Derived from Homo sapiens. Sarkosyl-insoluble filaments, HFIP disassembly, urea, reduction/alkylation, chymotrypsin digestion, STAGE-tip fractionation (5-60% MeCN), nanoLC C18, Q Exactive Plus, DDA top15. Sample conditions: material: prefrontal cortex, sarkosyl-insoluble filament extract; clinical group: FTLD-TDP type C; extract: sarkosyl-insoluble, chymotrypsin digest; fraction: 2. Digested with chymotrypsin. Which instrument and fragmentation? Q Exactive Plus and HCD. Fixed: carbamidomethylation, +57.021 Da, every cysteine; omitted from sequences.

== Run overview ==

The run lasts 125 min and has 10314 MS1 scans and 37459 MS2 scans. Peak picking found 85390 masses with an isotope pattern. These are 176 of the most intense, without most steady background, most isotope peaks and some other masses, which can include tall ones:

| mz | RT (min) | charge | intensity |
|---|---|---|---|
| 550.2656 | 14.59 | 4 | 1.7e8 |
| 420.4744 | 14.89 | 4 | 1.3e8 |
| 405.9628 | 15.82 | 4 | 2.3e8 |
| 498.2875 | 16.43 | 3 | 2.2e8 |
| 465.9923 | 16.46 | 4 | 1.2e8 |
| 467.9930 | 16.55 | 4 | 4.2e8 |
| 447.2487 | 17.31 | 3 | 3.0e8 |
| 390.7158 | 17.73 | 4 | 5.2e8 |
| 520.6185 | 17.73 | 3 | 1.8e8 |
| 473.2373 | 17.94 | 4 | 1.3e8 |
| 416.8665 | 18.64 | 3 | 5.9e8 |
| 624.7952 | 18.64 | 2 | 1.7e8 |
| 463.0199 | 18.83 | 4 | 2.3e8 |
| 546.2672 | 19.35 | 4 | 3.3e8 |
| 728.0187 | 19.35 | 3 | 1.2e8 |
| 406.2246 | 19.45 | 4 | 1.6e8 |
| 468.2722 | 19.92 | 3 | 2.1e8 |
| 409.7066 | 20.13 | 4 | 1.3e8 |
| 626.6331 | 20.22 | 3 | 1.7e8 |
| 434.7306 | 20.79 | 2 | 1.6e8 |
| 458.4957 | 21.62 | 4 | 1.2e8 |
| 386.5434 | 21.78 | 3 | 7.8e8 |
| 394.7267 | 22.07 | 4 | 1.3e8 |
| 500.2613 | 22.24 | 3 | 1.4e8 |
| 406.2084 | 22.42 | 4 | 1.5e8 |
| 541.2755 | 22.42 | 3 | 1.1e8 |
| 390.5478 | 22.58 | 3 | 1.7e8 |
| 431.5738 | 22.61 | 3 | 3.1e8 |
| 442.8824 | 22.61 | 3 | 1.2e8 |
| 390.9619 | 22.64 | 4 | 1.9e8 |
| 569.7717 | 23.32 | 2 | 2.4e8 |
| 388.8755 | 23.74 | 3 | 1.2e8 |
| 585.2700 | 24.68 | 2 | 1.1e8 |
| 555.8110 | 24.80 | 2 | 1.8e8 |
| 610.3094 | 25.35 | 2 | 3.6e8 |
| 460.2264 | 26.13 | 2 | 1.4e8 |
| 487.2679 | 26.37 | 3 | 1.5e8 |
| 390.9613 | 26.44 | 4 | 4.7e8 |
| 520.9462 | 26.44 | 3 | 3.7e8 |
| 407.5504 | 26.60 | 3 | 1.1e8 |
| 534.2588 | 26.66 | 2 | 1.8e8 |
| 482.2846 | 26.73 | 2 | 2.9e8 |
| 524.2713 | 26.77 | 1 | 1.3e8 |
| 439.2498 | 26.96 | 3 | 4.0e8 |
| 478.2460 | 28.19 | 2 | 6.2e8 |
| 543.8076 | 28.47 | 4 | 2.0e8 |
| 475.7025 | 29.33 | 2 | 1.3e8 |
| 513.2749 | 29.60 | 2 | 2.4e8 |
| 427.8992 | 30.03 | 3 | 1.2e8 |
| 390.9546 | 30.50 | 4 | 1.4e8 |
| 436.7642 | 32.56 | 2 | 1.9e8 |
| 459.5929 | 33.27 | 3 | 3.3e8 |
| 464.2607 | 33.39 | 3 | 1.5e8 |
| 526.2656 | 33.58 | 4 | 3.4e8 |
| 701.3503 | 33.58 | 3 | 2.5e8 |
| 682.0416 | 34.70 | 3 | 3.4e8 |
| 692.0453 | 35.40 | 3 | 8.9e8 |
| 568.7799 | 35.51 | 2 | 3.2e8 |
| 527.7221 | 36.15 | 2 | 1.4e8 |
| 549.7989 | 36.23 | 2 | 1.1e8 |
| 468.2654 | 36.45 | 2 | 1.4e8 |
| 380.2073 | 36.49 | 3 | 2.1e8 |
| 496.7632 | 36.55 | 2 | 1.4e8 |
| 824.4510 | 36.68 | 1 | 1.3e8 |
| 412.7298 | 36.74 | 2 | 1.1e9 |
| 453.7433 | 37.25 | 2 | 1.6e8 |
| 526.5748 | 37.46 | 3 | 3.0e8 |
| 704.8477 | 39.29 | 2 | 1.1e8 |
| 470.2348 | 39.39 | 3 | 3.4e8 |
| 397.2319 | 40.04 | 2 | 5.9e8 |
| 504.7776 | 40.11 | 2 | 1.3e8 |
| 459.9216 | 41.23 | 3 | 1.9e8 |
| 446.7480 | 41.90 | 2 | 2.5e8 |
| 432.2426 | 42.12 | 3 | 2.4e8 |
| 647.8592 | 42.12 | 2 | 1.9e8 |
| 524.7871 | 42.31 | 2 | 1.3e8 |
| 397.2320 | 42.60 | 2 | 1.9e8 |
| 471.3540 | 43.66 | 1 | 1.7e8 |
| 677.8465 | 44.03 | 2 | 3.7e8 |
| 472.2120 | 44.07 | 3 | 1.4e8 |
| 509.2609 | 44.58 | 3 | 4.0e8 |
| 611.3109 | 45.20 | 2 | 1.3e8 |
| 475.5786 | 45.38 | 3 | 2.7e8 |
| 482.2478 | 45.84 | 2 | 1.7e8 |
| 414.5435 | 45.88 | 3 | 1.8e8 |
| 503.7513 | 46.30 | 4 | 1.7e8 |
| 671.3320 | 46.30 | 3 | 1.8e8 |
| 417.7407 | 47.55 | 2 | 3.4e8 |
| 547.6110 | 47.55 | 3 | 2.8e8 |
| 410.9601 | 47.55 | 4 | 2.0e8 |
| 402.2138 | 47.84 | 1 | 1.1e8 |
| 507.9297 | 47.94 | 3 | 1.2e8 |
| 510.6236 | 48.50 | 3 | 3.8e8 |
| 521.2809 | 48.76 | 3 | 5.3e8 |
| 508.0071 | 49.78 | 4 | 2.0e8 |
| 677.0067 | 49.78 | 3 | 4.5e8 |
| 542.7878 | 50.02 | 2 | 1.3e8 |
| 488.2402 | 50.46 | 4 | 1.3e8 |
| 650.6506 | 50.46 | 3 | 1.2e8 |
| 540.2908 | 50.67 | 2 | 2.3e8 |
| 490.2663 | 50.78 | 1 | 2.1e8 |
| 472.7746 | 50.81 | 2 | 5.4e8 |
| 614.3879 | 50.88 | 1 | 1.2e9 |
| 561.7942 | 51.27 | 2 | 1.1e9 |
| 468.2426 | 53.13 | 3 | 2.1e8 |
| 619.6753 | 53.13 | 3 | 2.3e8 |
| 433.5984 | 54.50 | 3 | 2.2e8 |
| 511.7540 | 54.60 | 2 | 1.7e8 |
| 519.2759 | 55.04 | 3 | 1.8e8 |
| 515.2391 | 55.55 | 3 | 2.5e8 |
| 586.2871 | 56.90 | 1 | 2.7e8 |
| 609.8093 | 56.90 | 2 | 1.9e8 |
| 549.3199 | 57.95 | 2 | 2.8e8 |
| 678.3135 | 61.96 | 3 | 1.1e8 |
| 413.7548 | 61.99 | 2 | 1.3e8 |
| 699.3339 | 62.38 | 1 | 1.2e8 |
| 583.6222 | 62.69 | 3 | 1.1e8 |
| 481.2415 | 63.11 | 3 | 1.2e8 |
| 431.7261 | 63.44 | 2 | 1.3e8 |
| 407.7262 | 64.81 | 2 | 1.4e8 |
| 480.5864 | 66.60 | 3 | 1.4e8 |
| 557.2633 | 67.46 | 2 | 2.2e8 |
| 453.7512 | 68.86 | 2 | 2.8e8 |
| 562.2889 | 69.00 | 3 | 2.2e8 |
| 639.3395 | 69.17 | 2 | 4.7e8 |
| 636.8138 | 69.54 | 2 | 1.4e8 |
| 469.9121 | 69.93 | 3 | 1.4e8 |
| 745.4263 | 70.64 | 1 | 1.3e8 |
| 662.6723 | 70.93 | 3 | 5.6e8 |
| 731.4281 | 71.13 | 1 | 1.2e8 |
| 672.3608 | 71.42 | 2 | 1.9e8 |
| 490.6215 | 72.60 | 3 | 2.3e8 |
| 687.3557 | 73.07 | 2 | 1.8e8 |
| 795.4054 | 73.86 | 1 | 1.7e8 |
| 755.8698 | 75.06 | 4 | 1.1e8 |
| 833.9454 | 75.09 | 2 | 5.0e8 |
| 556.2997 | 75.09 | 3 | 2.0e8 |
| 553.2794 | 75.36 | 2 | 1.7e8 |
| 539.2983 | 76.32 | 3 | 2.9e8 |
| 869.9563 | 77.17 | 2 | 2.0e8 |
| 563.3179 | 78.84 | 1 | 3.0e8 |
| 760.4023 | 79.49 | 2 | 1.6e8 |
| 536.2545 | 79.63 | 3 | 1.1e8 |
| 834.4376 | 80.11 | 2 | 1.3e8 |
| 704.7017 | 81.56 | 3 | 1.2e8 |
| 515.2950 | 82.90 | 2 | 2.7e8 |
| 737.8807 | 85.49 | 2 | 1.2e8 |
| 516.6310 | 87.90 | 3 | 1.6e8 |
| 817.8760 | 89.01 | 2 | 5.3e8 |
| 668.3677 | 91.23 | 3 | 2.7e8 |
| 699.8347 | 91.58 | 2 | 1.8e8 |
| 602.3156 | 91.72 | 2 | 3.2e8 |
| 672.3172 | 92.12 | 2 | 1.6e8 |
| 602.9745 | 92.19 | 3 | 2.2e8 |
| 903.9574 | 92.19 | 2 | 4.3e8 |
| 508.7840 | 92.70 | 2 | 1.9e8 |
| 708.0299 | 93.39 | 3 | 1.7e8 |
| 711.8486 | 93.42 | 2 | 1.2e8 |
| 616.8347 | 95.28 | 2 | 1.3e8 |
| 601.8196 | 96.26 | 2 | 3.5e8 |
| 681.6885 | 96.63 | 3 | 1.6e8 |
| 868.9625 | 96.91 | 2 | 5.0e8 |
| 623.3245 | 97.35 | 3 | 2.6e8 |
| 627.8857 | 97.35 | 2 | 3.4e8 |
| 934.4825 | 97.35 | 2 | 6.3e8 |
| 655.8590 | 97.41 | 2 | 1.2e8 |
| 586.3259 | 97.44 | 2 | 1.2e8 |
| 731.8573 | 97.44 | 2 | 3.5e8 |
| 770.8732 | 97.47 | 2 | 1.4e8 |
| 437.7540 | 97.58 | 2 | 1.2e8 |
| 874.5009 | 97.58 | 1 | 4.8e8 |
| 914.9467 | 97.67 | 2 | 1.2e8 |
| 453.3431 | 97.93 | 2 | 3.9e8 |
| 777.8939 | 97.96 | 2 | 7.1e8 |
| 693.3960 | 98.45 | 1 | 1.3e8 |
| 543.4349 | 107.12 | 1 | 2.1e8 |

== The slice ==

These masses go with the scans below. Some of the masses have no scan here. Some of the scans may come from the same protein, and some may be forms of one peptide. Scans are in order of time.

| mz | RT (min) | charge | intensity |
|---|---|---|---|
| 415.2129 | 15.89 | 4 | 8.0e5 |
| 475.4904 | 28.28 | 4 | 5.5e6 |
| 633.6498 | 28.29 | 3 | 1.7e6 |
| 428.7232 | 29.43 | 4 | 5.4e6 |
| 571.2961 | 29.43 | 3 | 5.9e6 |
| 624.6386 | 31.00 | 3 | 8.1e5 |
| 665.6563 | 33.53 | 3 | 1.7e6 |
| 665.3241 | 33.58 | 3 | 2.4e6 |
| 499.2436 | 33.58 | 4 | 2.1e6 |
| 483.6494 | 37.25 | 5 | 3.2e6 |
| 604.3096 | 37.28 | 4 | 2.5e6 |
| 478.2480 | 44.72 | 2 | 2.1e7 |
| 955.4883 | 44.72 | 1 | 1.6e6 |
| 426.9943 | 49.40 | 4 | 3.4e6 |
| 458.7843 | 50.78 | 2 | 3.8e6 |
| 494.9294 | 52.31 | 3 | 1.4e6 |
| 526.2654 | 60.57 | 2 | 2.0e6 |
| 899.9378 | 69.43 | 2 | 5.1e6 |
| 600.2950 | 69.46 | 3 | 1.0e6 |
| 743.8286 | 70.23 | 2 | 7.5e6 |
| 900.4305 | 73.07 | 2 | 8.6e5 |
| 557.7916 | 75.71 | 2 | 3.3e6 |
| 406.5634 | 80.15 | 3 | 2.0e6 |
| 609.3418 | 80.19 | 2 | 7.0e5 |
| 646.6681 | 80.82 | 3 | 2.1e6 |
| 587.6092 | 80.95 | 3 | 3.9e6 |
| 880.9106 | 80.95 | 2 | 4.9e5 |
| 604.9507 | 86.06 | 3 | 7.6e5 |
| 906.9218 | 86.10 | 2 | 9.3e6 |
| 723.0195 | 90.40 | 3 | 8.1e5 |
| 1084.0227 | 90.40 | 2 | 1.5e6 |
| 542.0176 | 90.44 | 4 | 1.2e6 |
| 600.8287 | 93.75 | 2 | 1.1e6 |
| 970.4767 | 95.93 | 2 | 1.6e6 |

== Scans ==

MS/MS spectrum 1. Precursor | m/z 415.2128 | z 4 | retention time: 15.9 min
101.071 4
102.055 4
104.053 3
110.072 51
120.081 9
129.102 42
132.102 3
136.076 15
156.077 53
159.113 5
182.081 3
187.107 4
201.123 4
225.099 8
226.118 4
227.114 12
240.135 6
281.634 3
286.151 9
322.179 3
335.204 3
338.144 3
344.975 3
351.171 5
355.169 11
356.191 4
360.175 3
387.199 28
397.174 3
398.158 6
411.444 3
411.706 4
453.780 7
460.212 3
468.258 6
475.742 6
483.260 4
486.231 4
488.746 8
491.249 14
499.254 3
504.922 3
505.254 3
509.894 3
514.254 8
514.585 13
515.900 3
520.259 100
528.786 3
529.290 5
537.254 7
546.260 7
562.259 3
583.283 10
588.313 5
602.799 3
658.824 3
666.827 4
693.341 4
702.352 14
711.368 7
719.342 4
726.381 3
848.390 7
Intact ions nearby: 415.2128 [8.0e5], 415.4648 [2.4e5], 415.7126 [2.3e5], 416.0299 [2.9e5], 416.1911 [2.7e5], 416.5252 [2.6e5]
Hits:
#1 VSSREKMEKDIQAH	99%
Ion assignments:
* 520.259 = y13(3+)
* 156.077 = y1
* 110.072 = imm(H)
* 491.249 = y12(3+)
* 227.114 = y2
* 355.169 = y3
* 583.283 = y5
* 286.151 = int RE
* 711.368 = y6
* 468.258 = y4
* 159.113 = a2
* 486.231 = y8(2+)
* 356.191 = y6(2+)
* 102.055 = imm(E)
* 101.071 = imm(Q)
* 187.107 = b2
* 226.118 = y4-NH3(2+)
* 411.706 = y7-H2O(2+)
* 338.144 = y3-NH3
* 460.212 = int SSRE
* 104.053 = imm(M)

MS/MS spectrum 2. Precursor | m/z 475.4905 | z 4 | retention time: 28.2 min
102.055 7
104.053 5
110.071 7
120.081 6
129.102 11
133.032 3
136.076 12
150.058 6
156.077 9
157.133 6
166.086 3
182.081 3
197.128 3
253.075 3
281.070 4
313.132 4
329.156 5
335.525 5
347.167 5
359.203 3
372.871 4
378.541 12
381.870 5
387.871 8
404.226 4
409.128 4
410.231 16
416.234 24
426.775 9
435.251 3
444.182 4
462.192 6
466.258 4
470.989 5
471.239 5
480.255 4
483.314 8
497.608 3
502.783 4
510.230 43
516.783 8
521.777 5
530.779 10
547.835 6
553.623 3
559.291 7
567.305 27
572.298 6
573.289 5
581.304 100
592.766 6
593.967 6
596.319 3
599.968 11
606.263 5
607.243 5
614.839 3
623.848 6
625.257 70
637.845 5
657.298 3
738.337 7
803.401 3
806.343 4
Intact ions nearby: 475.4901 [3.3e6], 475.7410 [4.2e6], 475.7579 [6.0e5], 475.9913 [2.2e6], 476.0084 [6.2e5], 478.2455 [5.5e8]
Hits:
#1 TTRPKREYEIDGRDY	99%
Ion assignments:
* 581.304 = b9(2+)
* 625.257 = y5
* 510.230 = y4
* 136.076 = imm(Y)
* 599.968 = y14(3+)
* 516.783 = b8(2+)
* 387.871 = b9(3+)
* 738.337 = y6
* 102.055 = imm(E)
* 572.298 = b9-H2O(2+)
* 573.289 = b14(3+)
* 471.239 = parent-H2O(4+) iso1
* 329.156 = int DGR
* 607.243 = y5-H2O
* 637.845 = b10(2+)
* 470.989 = parent-H2O(4+)
* 313.132 = y5(2+)
* 444.182 = int DGRD
* 359.203 = b3
* 182.081 = y1
* 435.251 = b7(2+)
* 803.401 = int PKREYE

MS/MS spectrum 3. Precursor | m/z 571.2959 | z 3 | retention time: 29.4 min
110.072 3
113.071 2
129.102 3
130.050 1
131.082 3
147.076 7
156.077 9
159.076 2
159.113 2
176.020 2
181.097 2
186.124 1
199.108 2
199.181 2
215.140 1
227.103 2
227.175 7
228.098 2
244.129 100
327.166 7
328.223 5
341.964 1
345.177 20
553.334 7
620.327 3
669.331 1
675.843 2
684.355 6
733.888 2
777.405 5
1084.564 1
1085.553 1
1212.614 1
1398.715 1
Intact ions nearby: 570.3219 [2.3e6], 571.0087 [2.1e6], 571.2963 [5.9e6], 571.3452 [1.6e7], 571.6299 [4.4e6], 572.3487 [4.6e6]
Hits:
#1 GTSVQSVREVAEQGKH	90%
Ion assignments:
* 345.177 = b4
* 156.077 = y1
* 327.166 = b4-H2O
* 684.355 = y12(2+)
* 777.405 = y14(2+)
* 620.327 = y11(2+)
* 131.082 = a2
* 110.072 = imm(H)
* 228.098 = b3-H2O
* 733.888 = y13(2+)
* 159.076 = b2
* 675.843 = y12-NH3(2+)
* 669.331 = y6

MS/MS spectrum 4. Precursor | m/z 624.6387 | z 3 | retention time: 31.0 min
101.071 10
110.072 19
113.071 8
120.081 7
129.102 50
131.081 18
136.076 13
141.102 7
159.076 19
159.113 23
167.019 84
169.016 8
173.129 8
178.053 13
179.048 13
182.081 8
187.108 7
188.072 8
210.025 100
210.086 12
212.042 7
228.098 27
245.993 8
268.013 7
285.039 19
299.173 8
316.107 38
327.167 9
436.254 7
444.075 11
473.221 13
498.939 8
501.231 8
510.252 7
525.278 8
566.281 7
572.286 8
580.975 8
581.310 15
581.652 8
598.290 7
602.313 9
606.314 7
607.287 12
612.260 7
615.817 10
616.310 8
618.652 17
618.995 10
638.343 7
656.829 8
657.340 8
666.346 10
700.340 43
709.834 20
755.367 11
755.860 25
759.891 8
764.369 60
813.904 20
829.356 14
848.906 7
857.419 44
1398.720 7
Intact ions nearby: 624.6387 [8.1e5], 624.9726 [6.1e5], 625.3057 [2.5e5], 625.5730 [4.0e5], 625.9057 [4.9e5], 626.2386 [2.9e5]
Compared with scan 3, this peptide measures about 160.03 Da heavier. The peaks in common include that scan's b2. Moved by the same mass, divided by the ion's charge: that scan's y1 to 316.107 (y2 here), y6 to 829.356 (y7 here), y11(2+) to 700.340 (y12(2+) here), y12(2+) to 764.369 (y13(2+) here), y13(2+) to 813.904 (y14(2+) here).
Hits:
#1 GTSVQSVREVAEQGKHC	99%
Ion assignments:
* 764.369 = y13(2+)
* 857.419 = y15(2+)
* 700.340 = y12(2+)
* 316.107 = y2
* 228.098 = b3-H2O
* 755.860 = y13-NH3(2+)
* 813.904 = y14(2+)
* 159.076 = b2
* 110.072 = imm(H)
* 131.081 = a2
* 829.356 = y7
* 179.048 = y1
* 607.287 = y10(2+)
* 755.367 = y13-H2O(2+)
* 101.071 = imm(Q)
* 327.167 = b4-H2O
* 656.829 = y11(2+)
* 598.290 = y10-H2O(2+)
* 612.260 = y5-NH3
* 848.906 = y15-NH3(2+)

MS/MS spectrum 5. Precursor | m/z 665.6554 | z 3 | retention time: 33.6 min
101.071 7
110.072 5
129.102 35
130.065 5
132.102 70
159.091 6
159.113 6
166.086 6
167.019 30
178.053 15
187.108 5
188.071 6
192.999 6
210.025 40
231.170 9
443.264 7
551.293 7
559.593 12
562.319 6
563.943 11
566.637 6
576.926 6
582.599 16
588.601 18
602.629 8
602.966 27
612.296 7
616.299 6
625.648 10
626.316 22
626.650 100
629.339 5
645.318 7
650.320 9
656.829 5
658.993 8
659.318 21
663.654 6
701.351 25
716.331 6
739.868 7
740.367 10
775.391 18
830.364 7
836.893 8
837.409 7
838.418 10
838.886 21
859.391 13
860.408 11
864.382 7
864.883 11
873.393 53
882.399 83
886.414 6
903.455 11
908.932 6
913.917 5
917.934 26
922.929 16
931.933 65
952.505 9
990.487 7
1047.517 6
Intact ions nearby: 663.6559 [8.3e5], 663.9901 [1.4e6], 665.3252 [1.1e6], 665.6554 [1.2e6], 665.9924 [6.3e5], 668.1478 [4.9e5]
Hits:
#1 KAKDWGSSSGSQGREDSVL isolated at M+1	99%
Ion assignments:
* 882.399 = b17(2+)
* 132.102 = y1
* 931.933 = b18(2+)
* 873.393 = b17-H2O(2+)
* 701.351 = y6-NH3
* 838.886 = b16(2+)
* 659.318 = parent-H2O(3+)
* 775.391 = y7
* 922.929 = b18-H2O(2+)
* 903.455 = y8
* 231.170 = y2
* 443.264 = b4
* 101.071 = imm(Q)
* 990.487 = y9
* 830.364 = b16-NH3(2+)
* 159.091 = imm(W)
* 1047.517 = y10
* 159.113 = int SV-CO
* 886.414 = y8-NH3
* 629.339 = b5
* 187.108 = int SV

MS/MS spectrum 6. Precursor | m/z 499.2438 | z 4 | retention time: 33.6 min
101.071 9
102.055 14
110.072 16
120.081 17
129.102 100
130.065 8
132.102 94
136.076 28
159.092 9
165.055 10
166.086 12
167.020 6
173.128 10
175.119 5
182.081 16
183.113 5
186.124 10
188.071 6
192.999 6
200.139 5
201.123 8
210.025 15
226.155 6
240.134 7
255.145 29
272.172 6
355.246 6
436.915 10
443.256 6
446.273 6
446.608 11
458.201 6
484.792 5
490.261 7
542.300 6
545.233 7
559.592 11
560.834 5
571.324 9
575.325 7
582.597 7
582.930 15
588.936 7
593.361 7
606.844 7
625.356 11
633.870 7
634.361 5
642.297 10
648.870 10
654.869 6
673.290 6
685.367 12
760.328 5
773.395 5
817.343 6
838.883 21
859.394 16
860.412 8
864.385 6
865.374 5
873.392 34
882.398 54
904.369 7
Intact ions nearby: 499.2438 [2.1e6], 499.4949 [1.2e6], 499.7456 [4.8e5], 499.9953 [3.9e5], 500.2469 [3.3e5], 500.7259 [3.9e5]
Hits:
#1 KAKDWGSSSGSQGREDSVL	90%
Ion assignments:
* 132.102 = y1
* 882.398 = b17(2+)
* 873.392 = b17-H2O(2+)
* 838.883 = b16(2+)
* 102.055 = imm(E)
* 559.592 = b16(3+)
* 101.071 = imm(Q)
* 159.092 = imm(W)
* 443.256 = b4
* 458.201 = int GRED
* 200.139 = b2
* 183.113 = b2-NH3
* 773.395 = b7

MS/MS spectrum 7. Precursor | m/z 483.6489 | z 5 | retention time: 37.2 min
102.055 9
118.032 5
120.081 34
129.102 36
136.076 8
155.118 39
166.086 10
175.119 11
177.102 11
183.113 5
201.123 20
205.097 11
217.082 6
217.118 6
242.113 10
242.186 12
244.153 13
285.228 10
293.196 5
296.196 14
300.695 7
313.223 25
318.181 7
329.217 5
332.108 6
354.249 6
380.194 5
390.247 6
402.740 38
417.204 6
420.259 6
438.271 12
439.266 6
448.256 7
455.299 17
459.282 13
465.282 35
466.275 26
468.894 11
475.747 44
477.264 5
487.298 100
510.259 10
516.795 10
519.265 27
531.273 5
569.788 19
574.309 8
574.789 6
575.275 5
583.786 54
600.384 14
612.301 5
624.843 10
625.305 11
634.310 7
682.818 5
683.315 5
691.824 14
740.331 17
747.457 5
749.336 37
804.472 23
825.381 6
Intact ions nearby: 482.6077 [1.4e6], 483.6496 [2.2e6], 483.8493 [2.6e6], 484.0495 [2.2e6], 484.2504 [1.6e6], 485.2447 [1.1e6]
Hits:
#1 QARRVHSDSETDDIGFIPSKR	99%
Ion assignments:
* 487.298 = y4
* 583.786 = b10(2+)
* 475.747 = b8(2+)
* 402.740 = y7(2+)
* 749.336 = b13(2+)
* 120.081 = imm(F)
* 519.265 = b9(2+)
* 804.472 = y7
* 740.331 = b13-H2O(2+)
* 600.384 = y5
* 691.824 = b12(2+)
* 244.153 = y4(2+)
* 459.282 = y8(2+)
* 625.305 = b11-H2O(2+)
* 205.097 = int GF
* 175.119 = y1
* 177.102 = int GF-CO
* 510.259 = b9-H2O(2+)
* 516.795 = y9(2+)
* 102.055 = imm(E)
* 574.309 = y10(2+)
* 634.310 = b11(2+)
* 318.181 = int IGF
* 300.695 = y5(2+)
* 825.381 = b15-H2O(2+)
* 217.082 = int SE
* 332.108 = int DSE
* 390.247 = y3
* 747.457 = y6
* 683.315 = b12-NH3(2+)
* 682.818 = b12-H2O(2+)
* 575.275 = b10-NH3(2+)

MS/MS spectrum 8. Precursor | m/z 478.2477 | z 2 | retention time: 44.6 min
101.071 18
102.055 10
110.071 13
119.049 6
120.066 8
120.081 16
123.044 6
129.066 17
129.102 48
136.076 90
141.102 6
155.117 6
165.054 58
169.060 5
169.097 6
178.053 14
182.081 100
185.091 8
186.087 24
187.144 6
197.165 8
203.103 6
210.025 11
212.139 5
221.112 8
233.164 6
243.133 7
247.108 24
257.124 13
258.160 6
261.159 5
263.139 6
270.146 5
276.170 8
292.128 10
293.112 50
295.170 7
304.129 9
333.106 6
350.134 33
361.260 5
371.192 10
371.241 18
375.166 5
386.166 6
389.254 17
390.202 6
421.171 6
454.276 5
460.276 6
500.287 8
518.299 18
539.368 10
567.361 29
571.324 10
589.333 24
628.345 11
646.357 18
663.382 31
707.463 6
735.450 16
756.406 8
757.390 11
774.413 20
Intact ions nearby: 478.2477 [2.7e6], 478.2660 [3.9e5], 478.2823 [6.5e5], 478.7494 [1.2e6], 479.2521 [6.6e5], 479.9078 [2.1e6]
Hits:
#1 KFIEAGQY	99%
Ion assignments:
* 182.081 = y1
* 136.076 = imm(Y)
* 293.112 = y2-NH3
* 350.134 = y3-NH3
* 589.333 = b5
* 186.087 = int GQ
* 774.413 = b7
* 101.071 = imm(Q)
* 518.299 = b4
* 646.357 = b6
* 371.241 = b3-H2O
* 389.254 = b3
* 129.066 = int AG
* 120.081 = imm(F)
* 257.124 = int AGQ
* 757.390 = b7-NH3
* 628.345 = b6-H2O
* 371.192 = int IEAG
* 292.128 = y2-H2O
* 102.055 = imm(E)
* 571.324 = b5-H2O
* 756.406 = b7-H2O
* 500.287 = b4-H2O
* 276.170 = b2
* 243.133 = int IE
* 295.170 = b5(2+)
* 386.166 = int EAGQ
* 390.202 = int FIE
* 258.160 = b2-H2O
* 421.171 = y4-NH3
* 233.164 = int FI-CO
* 361.260 = a3
* 261.159 = int FI

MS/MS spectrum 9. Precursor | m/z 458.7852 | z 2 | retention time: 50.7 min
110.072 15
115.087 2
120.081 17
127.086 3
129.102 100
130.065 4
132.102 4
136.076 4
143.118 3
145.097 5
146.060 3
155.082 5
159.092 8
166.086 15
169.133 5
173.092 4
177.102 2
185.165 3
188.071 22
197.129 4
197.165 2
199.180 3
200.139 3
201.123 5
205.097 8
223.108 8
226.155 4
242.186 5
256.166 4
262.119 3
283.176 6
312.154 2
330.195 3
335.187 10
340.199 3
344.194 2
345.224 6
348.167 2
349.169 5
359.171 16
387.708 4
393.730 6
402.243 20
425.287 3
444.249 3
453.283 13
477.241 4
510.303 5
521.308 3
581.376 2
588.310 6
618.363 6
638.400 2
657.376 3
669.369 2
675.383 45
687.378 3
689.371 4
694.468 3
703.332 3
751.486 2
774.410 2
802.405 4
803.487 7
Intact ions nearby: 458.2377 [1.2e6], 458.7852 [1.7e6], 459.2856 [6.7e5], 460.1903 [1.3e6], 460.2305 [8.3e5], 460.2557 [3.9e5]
Hits:
#1 IKGPKGLGF	98%
Ion assignments:
* 675.383 = y7
* 402.243 = y8(2+)
* 120.081 = imm(F)
* 166.086 = y1
* 453.283 = int PKGLG
* 205.097 = y2-H2O
* 223.108 = y2
* 283.176 = int KGP
* 618.363 = y6
* 393.730 = y8-NH3(2+)
* 242.186 = b2
* 340.199 = int GPKG
* 521.308 = y5
* 694.468 = b7
* 751.486 = b8
* 581.376 = b6

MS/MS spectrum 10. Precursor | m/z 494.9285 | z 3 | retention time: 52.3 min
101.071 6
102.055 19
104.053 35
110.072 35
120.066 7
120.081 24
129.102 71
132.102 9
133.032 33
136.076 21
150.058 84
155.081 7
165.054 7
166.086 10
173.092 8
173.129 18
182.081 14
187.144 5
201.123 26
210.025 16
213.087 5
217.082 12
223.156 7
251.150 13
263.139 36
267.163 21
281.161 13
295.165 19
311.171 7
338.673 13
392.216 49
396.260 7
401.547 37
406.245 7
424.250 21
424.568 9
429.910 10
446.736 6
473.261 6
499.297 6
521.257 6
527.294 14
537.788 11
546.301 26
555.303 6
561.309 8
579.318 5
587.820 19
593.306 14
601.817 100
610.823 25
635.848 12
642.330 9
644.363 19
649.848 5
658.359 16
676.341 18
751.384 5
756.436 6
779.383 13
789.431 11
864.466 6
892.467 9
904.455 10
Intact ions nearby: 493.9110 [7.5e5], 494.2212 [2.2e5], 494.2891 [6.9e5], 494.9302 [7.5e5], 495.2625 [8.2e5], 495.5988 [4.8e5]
Hits:
#1 EAKIHDLREQLM	99%
Ion assignments:
* 601.817 = b10-H2O(2+)
* 150.058 = y1
* 263.139 = y2
* 104.053 = imm(M)
* 110.072 = imm(H)
* 610.823 = b10(2+)
* 424.250 = b4-H2O
* 102.055 = a1
* 676.341 = y5
* 658.359 = b11-H2O(2+)
* 527.294 = int LREQ
* 338.673 = y5(2+)
* 281.161 = b5-H2O(2+)
* 251.150 = int IH
* 789.431 = y6
* 537.788 = b9-H2O(2+)
* 904.455 = y7
* 173.092 = a2
* 561.309 = b5-H2O
* 311.171 = b3-H2O
* 223.156 = int IH-CO
* 473.261 = b8-H2O(2+)
* 521.257 = y8(2+)
* 101.071 = imm(Q)
* 579.318 = b5

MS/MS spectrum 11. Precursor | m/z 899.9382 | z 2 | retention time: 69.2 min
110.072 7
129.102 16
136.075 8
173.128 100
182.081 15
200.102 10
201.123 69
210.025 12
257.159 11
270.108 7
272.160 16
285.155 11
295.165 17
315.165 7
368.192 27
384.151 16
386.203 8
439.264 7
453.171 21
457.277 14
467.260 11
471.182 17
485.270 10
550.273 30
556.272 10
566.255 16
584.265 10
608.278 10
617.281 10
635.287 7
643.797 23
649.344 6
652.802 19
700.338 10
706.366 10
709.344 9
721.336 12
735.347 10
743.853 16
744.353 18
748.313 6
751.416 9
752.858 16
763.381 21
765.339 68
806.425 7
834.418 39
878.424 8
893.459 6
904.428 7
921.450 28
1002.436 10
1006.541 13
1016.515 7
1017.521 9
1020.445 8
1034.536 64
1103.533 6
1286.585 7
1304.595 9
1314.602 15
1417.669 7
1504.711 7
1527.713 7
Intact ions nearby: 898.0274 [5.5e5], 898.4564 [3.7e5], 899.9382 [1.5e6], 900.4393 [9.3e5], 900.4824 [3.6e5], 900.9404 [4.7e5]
Hits:
#1 SIAGGVGNQHIPGDNSIY	99%
Ion assignments:
* 173.128 = a2
* 201.123 = b2
* 765.339 = y7
* 1034.536 = b11
* 921.450 = b10
* 368.192 = b5-H2O
* 744.353 = b16-H2O(2+) iso1
* 471.182 = int PGDNS
* 295.165 = y2
* 752.858 = b16(2+)
* 384.151 = int PGDN
* 743.853 = b16-H2O(2+)
* 272.160 = b3
* 182.081 = y1
* 1314.602 = y12
* 457.277 = a6
* 1006.541 = a11
* 467.260 = b6-H2O
* 285.155 = int AGGV
* 584.265 = int PGDNSI
* 485.270 = b6
* 700.338 = b15-H2O(2+)
* 709.344 = b15(2+)
* 386.203 = b5
* 136.075 = imm(Y)
* 878.424 = y8
* 1527.713 = y15
* 315.165 = int NSI
* 270.108 = int PGD
* 1504.711 = b16
* 110.072 = imm(H)
* 1417.669 = b15
* 904.428 = b10-NH3
* 748.313 = y7-NH3
* 893.459 = a10

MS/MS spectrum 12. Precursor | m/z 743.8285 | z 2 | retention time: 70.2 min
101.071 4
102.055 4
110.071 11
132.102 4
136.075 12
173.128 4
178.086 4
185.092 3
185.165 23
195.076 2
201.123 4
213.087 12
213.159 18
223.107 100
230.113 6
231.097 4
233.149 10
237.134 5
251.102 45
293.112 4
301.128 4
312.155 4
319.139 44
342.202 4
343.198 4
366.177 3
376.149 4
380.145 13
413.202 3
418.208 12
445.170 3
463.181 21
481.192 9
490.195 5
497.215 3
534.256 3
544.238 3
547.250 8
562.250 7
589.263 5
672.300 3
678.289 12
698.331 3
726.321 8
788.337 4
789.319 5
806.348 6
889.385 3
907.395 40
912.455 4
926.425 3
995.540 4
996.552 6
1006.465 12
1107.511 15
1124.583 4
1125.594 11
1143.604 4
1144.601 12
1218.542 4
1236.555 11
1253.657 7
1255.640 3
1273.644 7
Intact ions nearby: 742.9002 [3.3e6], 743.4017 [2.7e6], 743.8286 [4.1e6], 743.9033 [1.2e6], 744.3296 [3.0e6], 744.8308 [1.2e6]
Hits:
#1 SYETVTQMEVHY	99%
Ion assignments:
* 223.107 = a2
* 251.102 = b2
* 319.139 = y2
* 907.395 = y7
* 463.181 = b4-H2O
* 1107.511 = y9
* 380.145 = b3
* 678.289 = y5
* 136.075 = imm(Y)
* 418.208 = y3
* 213.087 = int ET-H2O
* 1006.465 = y8
* 1236.555 = y10
* 110.071 = imm(H)
* 481.192 = b4
* 547.250 = y4
* 562.250 = b5-H2O
* 806.348 = y6
* 230.113 = int TQ
* 789.319 = y6-NH3
* 237.134 = int VH
* 490.195 = int TQME
* 301.128 = y2-H2O
* 201.123 = int TV
* 1218.542 = y10-H2O
* 231.097 = int ET
* 102.055 = imm(E)
* 101.071 = imm(Q)
* 173.128 = int TV-CO
* 293.112 = int YE
* 788.337 = y6-H2O
* 889.385 = y7-H2O
* 497.215 = int MEVH
* 366.177 = int EVH

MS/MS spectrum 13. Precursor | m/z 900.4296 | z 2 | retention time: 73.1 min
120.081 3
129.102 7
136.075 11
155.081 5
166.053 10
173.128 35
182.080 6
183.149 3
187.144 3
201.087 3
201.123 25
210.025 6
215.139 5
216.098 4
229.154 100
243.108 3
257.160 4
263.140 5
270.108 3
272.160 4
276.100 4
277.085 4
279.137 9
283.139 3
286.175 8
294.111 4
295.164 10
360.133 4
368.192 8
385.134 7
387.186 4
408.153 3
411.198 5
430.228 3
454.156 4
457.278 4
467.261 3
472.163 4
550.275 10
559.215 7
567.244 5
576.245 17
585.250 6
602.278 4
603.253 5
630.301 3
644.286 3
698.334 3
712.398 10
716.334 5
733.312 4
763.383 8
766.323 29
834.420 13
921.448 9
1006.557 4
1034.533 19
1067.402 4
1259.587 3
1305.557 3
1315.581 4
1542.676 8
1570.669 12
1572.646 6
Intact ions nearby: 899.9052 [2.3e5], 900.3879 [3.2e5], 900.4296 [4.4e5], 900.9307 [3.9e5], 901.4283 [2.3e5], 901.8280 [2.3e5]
Compared with scan 11, the neutral mass is about 0.98 Da heavier. The peaks in common include that scan's b2, b3, b10, b11, y1 and y2. Shifted by that mass: that scan's y7 to 766.323, y12 to 1315.581.
Hits:
#1 SIAGGVGNQHIPGDN(deam)SIY	85%
#2 something unlisted	15%
Ion assignments:
* 173.128 = a2
* 766.323 = y7
* 201.123 = b2
* 1034.533 = b11
* 136.075 = imm(Y)
* 295.164 = y2
* 921.448 = b10
* 368.192 = b5-H2O
* 385.134 = int PGDN(deam)
* 182.080 = y1
* 585.250 = int PGDN(deam)SI
* 472.163 = int PGDN(deam)S
* 1315.581 = y12
* 272.160 = b3
* 270.108 = int PGD
* 467.261 = b6-H2O

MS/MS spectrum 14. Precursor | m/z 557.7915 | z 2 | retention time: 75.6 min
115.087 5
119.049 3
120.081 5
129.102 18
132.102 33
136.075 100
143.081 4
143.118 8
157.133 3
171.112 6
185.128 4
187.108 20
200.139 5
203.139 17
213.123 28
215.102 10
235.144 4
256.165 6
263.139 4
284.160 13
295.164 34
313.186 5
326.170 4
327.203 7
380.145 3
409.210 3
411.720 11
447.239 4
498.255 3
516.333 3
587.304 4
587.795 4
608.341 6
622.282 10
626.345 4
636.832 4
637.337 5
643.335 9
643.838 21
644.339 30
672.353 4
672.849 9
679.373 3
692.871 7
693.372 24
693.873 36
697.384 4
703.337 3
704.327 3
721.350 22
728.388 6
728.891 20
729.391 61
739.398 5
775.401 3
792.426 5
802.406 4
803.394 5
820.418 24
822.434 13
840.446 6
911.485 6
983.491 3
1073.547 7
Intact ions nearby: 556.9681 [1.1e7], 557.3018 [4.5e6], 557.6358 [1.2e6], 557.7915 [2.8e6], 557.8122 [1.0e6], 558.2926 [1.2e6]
Hits:
#1 KNTYDVVYL	99%
Ion assignments:
* 136.075 = imm(Y)
* 295.164 = y2
* 132.102 = y1
* 820.418 = b7
* 721.350 = b6
* 622.282 = b5
* 792.426 = a7
* 803.394 = b7-NH3
* 802.406 = b7-H2O
* 704.327 = b6-NH3
* 703.337 = b6-H2O
* 380.145 = int TYD

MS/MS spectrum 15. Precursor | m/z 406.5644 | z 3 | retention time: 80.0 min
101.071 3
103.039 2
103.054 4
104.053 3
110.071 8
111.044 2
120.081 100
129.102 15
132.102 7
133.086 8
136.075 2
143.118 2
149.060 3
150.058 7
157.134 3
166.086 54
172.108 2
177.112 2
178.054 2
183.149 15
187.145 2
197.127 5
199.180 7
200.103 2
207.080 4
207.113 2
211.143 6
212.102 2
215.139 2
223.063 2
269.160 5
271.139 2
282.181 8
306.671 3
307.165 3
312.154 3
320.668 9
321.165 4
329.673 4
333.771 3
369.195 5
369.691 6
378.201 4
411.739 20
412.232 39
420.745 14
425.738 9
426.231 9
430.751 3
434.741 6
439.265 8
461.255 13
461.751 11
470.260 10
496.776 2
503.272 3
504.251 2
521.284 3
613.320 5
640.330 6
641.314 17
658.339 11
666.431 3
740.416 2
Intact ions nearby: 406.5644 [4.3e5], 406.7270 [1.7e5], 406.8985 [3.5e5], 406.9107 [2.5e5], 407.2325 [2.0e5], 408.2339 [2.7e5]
Hits:
#1 QAAHLHPIAIF	99%
Ion assignments:
* 120.081 = imm(F)
* 166.086 = y1
* 641.314 = b6-NH3
* 183.149 = int PI-CO
* 461.255 = b9-H2O(2+)
* 658.339 = b6
* 461.751 = b9-NH3(2+)
* 470.260 = b9(2+)
* 320.668 = b6-H2O(2+)
* 426.231 = b8-NH3(2+)
* 425.738 = b8-H2O(2+)
* 282.181 = int PIA
* 110.071 = imm(H)
* 211.143 = int PI
* 434.741 = b8(2+)
* 640.330 = b6-H2O
* 369.691 = b7-NH3(2+)
* 369.195 = b7-H2O(2+)
* 329.673 = b6(2+)
* 378.201 = b7(2+)
* 101.071 = a1
* 503.272 = b5-H2O
* 521.284 = b5
* 200.103 = b2
* 172.108 = a2
* 504.251 = b5-NH3
* 271.139 = b3

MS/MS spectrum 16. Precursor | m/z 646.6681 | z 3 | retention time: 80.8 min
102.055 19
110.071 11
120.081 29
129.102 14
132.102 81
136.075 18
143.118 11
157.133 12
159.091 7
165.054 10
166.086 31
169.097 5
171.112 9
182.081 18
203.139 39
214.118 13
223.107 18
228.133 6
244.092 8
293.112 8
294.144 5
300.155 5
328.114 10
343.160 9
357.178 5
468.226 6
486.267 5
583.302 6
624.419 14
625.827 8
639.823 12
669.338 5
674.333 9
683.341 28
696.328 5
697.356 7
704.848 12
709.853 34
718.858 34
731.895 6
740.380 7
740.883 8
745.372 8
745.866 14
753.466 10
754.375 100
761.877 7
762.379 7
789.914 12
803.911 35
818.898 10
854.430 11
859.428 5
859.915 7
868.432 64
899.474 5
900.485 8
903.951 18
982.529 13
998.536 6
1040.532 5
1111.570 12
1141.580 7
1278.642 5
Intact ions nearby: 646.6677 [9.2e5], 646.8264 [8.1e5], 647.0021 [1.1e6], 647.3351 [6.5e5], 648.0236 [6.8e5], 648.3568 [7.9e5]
Hits:
#1 VNEVDVREVTHSAAVEAL	99%
Ion assignments:
* 754.375 = b14(2+)
* 132.102 = y1
* 868.432 = b16(2+)
* 203.139 = y2
* 803.911 = b15(2+)
* 718.858 = b13(2+)
* 709.853 = b13-H2O(2+)
* 683.341 = b12(2+)
* 102.055 = imm(E)
* 903.951 = b17(2+)
* 745.866 = b14-NH3(2+)
* 214.118 = b2
* 789.914 = y15-NH3(2+)
* 639.823 = b11(2+)
* 854.430 = y16-NH3(2+)
* 110.071 = imm(H)
* 143.118 = int AV-CO
* 343.160 = b3
* 674.333 = b12-H2O(2+)
* 171.112 = int AV
* 740.883 = y14-NH3(2+) iso1
* 745.372 = b14-H2O(2+)
* 244.092 = int NE
* 740.380 = y14-NH3(2+)
* 859.915 = b16-NH3(2+)
* 1141.580 = b10
* 1040.532 = b9
* 300.155 = int AVE
* 486.267 = int REVT
* 1278.642 = b11
* 859.428 = b16-H2O(2+)

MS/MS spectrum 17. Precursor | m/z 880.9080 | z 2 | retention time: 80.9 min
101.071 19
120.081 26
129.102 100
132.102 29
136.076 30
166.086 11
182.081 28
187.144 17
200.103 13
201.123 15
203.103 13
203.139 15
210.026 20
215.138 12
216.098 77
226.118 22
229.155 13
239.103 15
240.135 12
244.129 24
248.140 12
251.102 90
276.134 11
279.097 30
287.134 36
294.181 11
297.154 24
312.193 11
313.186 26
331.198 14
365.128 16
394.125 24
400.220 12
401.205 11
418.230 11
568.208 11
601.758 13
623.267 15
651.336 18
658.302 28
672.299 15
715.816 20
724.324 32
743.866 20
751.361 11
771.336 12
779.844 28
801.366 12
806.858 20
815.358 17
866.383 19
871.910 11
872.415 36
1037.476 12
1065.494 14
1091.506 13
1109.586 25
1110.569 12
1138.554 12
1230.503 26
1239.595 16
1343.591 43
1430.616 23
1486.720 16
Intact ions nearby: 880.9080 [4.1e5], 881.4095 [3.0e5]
Hits:
#1 DYDKTKDCGFLSQAL	99%
Ion assignments:
* 251.102 = a2
* 216.098 = int SQ
* 1343.591 = b11
* 287.134 = int SQA
* 136.076 = imm(Y)
* 279.097 = b2
* 132.102 = y1
* 779.844 = b13(2+)
* 120.081 = imm(F)
* 1230.503 = b10
* 313.186 = y3-H2O
* 244.129 = int DK
* 394.125 = b3
* 1430.616 = b12
* 715.816 = b12(2+)
* 806.858 = b14-NH3(2+)
* 866.383 = b7
* 101.071 = imm(Q)
* 815.358 = b14(2+)
* 1239.595 = y11
* 365.128 = int CGF
* 623.267 = b5
* 672.299 = b11(2+)
* 203.139 = y2
* 201.123 = int LS
* 331.198 = y3
* 200.103 = int QA
* 1138.554 = y10
* 400.220 = y4-H2O
* 771.336 = b13-NH3(2+)
* 418.230 = y4
* 751.361 = b6
* 871.910 = parent-H2O(2+)
* 401.205 = y4-NH3

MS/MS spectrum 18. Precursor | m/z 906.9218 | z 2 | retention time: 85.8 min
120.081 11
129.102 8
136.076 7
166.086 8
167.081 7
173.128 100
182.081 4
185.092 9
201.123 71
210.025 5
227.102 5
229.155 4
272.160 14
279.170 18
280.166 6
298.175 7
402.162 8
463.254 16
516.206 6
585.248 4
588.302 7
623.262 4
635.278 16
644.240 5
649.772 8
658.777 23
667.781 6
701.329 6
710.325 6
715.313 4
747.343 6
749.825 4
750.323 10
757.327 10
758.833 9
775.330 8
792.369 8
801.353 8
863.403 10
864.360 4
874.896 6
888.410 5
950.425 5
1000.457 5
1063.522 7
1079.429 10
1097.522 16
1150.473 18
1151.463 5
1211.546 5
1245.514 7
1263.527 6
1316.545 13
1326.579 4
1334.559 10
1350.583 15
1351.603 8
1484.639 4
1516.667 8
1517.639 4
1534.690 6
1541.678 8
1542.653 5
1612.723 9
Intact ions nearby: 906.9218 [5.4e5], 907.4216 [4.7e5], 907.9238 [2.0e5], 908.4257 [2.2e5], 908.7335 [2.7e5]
Hits:
#1 SIAGGTDNPHIGDDPSIF	99%
Ion assignments:
* 173.128 = a2
* 201.123 = b2
* 279.170 = y2
* 635.278 = int PHIGDD
* 463.254 = y4
* 1097.522 = y10
* 1350.583 = b14
* 272.160 = b3
* 120.081 = imm(F)
* 750.323 = y7
* 863.403 = y8
* 1612.723 = y16
* 758.833 = b16-H2O(2+)
* 185.092 = int PS
* 1541.678 = y15
* 166.086 = y1
* 1516.667 = b16-H2O
* 167.081 = int PS-H2O
* 1063.522 = b11
* 298.175 = int PSI
* 1534.690 = b16
* 280.166 = int PSI-H2O
* 1000.457 = y9
* 950.425 = b10
* 1211.546 = y11
* 1517.639 = b16-NH3
* 715.313 = b15-H2O(2+)
* 1326.579 = y12
* 1484.639 = y14

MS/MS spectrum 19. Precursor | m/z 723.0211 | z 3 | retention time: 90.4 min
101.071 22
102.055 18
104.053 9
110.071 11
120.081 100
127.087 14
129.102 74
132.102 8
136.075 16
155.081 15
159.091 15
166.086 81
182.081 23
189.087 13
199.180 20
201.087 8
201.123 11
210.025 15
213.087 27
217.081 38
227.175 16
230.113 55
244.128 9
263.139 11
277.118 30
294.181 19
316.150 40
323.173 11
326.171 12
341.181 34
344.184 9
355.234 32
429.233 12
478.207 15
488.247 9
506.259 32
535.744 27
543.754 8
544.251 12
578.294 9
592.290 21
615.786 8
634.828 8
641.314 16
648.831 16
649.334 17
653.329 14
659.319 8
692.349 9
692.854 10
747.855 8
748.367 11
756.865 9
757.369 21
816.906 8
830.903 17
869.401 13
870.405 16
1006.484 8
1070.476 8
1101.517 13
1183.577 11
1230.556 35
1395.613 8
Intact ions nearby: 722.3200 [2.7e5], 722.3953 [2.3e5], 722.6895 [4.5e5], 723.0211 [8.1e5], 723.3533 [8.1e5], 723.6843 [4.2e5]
Hits:
#1 GPTKDRANDDLLSEFPDKF isolated at M+2	99%
Ion assignments:
* 120.081 = imm(F)
* 166.086 = y1
* 341.181 = int PDK
* 506.259 = y4
* 535.744 = b10(2+)
* 757.369 = b14(2+) iso1
* 592.290 = b11(2+)
* 294.181 = y2
* 102.055 = imm(E)
* 649.334 = b12(2+) iso1
* 870.405 = b16-NH3(2+)
* 648.831 = b12(2+)
* 155.081 = b2
* 127.087 = a2
* 653.329 = y5
* 869.401 = y7
* 429.233 = int DLLS
* 1183.577 = b11
* 692.854 = b13(2+) iso1
* 756.865 = b14(2+)
* 692.349 = b13(2+)
* 488.247 = y4-H2O
* 747.855 = b14-H2O(2+)
* 1070.476 = b10

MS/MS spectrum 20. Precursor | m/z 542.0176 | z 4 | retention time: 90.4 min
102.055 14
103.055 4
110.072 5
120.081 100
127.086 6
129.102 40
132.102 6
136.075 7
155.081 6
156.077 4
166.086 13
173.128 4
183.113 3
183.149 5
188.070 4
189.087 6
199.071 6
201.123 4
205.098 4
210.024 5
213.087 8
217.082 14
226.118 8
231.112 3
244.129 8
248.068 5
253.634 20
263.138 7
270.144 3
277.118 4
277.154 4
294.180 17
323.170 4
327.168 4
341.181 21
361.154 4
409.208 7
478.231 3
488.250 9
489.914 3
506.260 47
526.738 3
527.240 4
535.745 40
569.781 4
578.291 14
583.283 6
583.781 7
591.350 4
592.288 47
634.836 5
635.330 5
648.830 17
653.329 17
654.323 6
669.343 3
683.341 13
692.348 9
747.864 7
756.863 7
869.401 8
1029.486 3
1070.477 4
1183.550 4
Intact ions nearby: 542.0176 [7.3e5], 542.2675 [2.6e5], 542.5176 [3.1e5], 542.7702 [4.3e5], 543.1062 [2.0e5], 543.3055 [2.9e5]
Hits:
#1 GPTKDRANDDLLSEFPDKF	99%
Ion assignments:
* 120.081 = imm(F)
* 506.260 = y4
* 592.288 = b11(2+)
* 535.745 = b10(2+)
* 341.181 = int PDK
* 253.634 = y4(2+)
* 294.180 = y2
* 653.329 = y5
* 648.830 = b12(2+)
* 102.055 = imm(E)
* 217.082 = int SE
* 683.341 = b13-H2O(2+)
* 166.086 = y1
* 692.348 = b13(2+)
* 488.250 = y4-H2O
* 244.129 = int KD
* 869.401 = y7
* 213.087 = int PD
* 747.864 = b14-H2O(2+)
* 409.208 = y3
* 583.781 = b11-NH3(2+)
* 756.863 = b14(2+)
* 189.087 = int SE-CO
* 127.086 = a2
* 155.081 = b2
* 199.071 = int SE-H2O
* 583.283 = b11-H2O(2+)
* 327.168 = y5(2+)
* 277.154 = y2-NH3
* 277.118 = int EF
* 201.123 = int LS
* 1070.477 = b10
* 527.240 = b10-H2O(2+) iso1
* 173.128 = int LS-CO
* 526.738 = b10-H2O(2+)
* 478.231 = b9(2+)
* 183.113 = int LS-H2O

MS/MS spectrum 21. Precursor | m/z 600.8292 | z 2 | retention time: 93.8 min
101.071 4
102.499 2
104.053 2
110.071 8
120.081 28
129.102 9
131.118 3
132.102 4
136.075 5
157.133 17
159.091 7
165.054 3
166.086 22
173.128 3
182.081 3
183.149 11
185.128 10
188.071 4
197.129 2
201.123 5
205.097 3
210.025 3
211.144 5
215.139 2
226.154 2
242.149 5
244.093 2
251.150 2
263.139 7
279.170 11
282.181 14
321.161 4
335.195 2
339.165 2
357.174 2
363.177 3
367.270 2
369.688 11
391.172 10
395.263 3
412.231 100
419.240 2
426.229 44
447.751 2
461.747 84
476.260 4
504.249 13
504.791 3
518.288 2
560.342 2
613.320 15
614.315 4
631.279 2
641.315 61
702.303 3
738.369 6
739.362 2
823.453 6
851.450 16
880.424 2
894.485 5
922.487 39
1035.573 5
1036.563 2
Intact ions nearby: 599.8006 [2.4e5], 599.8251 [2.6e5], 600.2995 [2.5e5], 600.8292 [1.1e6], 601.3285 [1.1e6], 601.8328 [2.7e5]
Relative to scan 15, this peptide measures about 17.03 Da lighter. Shared peaks include that scan's y1. Shifted by that mass, divided by the ion's charge: scan 15's b6 to 641.315, b6(2+) to 321.161, b7(2+) to 369.688, b8(2+) to 426.229, b9(2+) to 461.747.
Hits:
#1 (pyro)-QAAHLHPIAIF	99%
Ion assignments:
* 461.747 = b9(2+)
* 641.315 = b6
* 426.229 = b8(2+)
* 922.487 = b9
* 120.081 = imm(F)
* 166.086 = y1
* 157.133 = int IA-CO
* 851.450 = b8
* 613.320 = a6
* 282.181 = int PIA
* 369.688 = b7(2+)
* 279.170 = y2
* 183.149 = int PI-CO
* 391.172 = b4
* 185.128 = int IA
* 110.071 = imm(H)
* 823.453 = a8
* 738.369 = b7
* 1035.573 = b10
* 211.144 = int PI
* 321.161 = b6(2+)
* 101.071 = imm(Q)
* 395.263 = int PIAI
* 363.177 = a4
* 251.150 = int HL
* 419.240 = int HPIA
* 560.342 = y5
* 518.288 = b10(2+)

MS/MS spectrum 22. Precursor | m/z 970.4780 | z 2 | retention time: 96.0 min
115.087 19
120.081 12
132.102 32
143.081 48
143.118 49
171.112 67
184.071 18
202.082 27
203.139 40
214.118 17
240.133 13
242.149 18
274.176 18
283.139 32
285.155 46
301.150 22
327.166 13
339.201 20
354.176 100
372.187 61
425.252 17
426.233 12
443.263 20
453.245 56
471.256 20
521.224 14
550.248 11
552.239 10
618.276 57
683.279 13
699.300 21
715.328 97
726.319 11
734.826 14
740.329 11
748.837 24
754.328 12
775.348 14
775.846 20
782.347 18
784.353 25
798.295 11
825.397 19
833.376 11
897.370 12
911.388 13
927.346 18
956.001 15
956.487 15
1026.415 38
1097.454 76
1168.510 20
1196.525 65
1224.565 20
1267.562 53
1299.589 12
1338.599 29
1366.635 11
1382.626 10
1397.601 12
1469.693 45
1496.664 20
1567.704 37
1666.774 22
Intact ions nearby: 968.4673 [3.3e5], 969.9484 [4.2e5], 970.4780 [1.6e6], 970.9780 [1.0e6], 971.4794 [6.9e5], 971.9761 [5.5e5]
Hits:
#1 AVNSVGLEDVMHEDAVAAL	99%
Ion assignments:
* 354.176 = b4-H2O
* 171.112 = b2
* 372.187 = b4
* 453.245 = b5-H2O
* 143.118 = a2
* 143.081 = int AA
* 285.155 = b3
* 1469.693 = y14
* 203.139 = y2
* 1567.704 = b15
* 283.139 = int VNS-H2O
* 132.102 = y1
* 202.082 = int NS
* 784.353 = b15(2+)
* 748.837 = b14(2+)
* 1666.774 = b16
* 301.150 = int VNS
* 775.846 = b15-NH3(2+)
* 443.263 = a5
* 1496.664 = b14
* 471.256 = b5
* 115.087 = int AA-CO
* 242.149 = int AVA
* 274.176 = y3
* 184.071 = int NS-H2O
* 214.118 = int VN
* 775.348 = b15-H2O(2+)
* 1299.589 = y12
* 740.329 = b14-NH3(2+)
Probably mixed in: NFGQKEEPFFPPPEEF/2 at m/z 969.95, with y4 521.224, y5 618.276, y6 715.328, b7 833.376, b10 1224.565

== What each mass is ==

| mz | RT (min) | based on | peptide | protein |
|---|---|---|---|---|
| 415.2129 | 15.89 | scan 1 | VSSREKMEKDIQAH | DLG4 |
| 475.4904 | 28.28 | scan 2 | TTRPKREYEIDGRDY | DLG4 |
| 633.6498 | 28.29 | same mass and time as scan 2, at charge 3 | TTRPKREYEIDGRDY | DLG4 |
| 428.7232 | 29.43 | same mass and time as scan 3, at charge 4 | GTSVQSVREVAEQGKH | DLG4 |
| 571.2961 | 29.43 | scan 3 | GTSVQSVREVAEQGKH | DLG4 |
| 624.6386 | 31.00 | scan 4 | GTSVQSVREVAEQGKHC | DLG4 |
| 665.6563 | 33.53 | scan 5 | KAKDWGSSSGSQGREDSVL isolated at M+1 | DLG4 |
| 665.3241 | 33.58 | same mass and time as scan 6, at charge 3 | KAKDWGSSSGSQGREDSVL | DLG4 |
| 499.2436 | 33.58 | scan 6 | KAKDWGSSSGSQGREDSVL | DLG4 |
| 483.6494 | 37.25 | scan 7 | QARRVHSDSETDDIGFIPSKR | DLG4 |
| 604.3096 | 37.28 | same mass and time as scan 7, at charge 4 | QARRVHSDSETDDIGFIPSKR | DLG4 |
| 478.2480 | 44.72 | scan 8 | KFIEAGQY | DLG4 (or a close relative) |
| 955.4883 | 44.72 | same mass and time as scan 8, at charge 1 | KFIEAGQY | DLG4 (or a close relative) |
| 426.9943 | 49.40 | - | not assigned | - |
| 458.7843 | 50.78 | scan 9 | IKGPKGLGF | DLG4 (or a close relative) |
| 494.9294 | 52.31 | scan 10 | EAKIHDLREQLM | DLG4 |
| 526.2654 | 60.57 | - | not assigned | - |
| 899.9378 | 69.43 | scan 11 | SIAGGVGNQHIPGDNSIY | DLG4 (or a close relative) |
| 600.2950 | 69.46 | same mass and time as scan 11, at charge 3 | SIAGGVGNQHIPGDNSIY | DLG4 (or a close relative) |
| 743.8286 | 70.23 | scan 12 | SYETVTQMEVHY | DLG4 |
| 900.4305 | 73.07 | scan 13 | SIAGGVGNQHIPGDN(deam)SIY | DLG4 (or a close relative) |
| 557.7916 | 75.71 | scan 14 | KNTYDVVYL | DLG4 |
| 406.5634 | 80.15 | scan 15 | QAAHLHPIAIF | DLG4 |
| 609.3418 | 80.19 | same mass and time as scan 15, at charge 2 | QAAHLHPIAIF | DLG4 |
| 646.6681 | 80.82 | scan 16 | VNEVDVREVTHSAAVEAL | DLG4 |
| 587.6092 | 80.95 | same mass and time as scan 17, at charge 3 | DYDKTKDCGFLSQAL | DLG4 |
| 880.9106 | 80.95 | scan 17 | DYDKTKDCGFLSQAL | DLG4 |
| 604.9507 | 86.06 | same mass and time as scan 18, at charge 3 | SIAGGTDNPHIGDDPSIF | DLG4 |
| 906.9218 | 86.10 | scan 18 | SIAGGTDNPHIGDDPSIF | DLG4 |
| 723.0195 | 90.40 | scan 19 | GPTKDRANDDLLSEFPDKF isolated at M+2 | DLG4 |
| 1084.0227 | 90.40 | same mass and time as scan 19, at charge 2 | GPTKDRANDDLLSEFPDKF isolated at M+2 | DLG4 |
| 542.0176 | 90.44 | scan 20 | GPTKDRANDDLLSEFPDKF | DLG4 |
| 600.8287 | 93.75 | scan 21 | (pyro)-QAAHLHPIAIF | DLG4 |
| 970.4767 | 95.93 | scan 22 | AVNSVGLEDVMHEDAVAAL | DLG4 |

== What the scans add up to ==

- Scans 1, 2, 3, 4, 5, 6, 7, 8, 9, 10, 11, 12, 13, 14, 15, 16, 17, 18, 19, 20, 21 and 22: 18 peptides of Disks large homolog 4 (DLG4, P78352). These scans cover residues 78-95, 120-137, 164-190, 214-241, 401-412, 438-452, 472-492, 503-533, 541-559, 566-580, 583-604, 610-626 and 639-649 of its 724 residues. 3 of the peptides could also come from a close relative.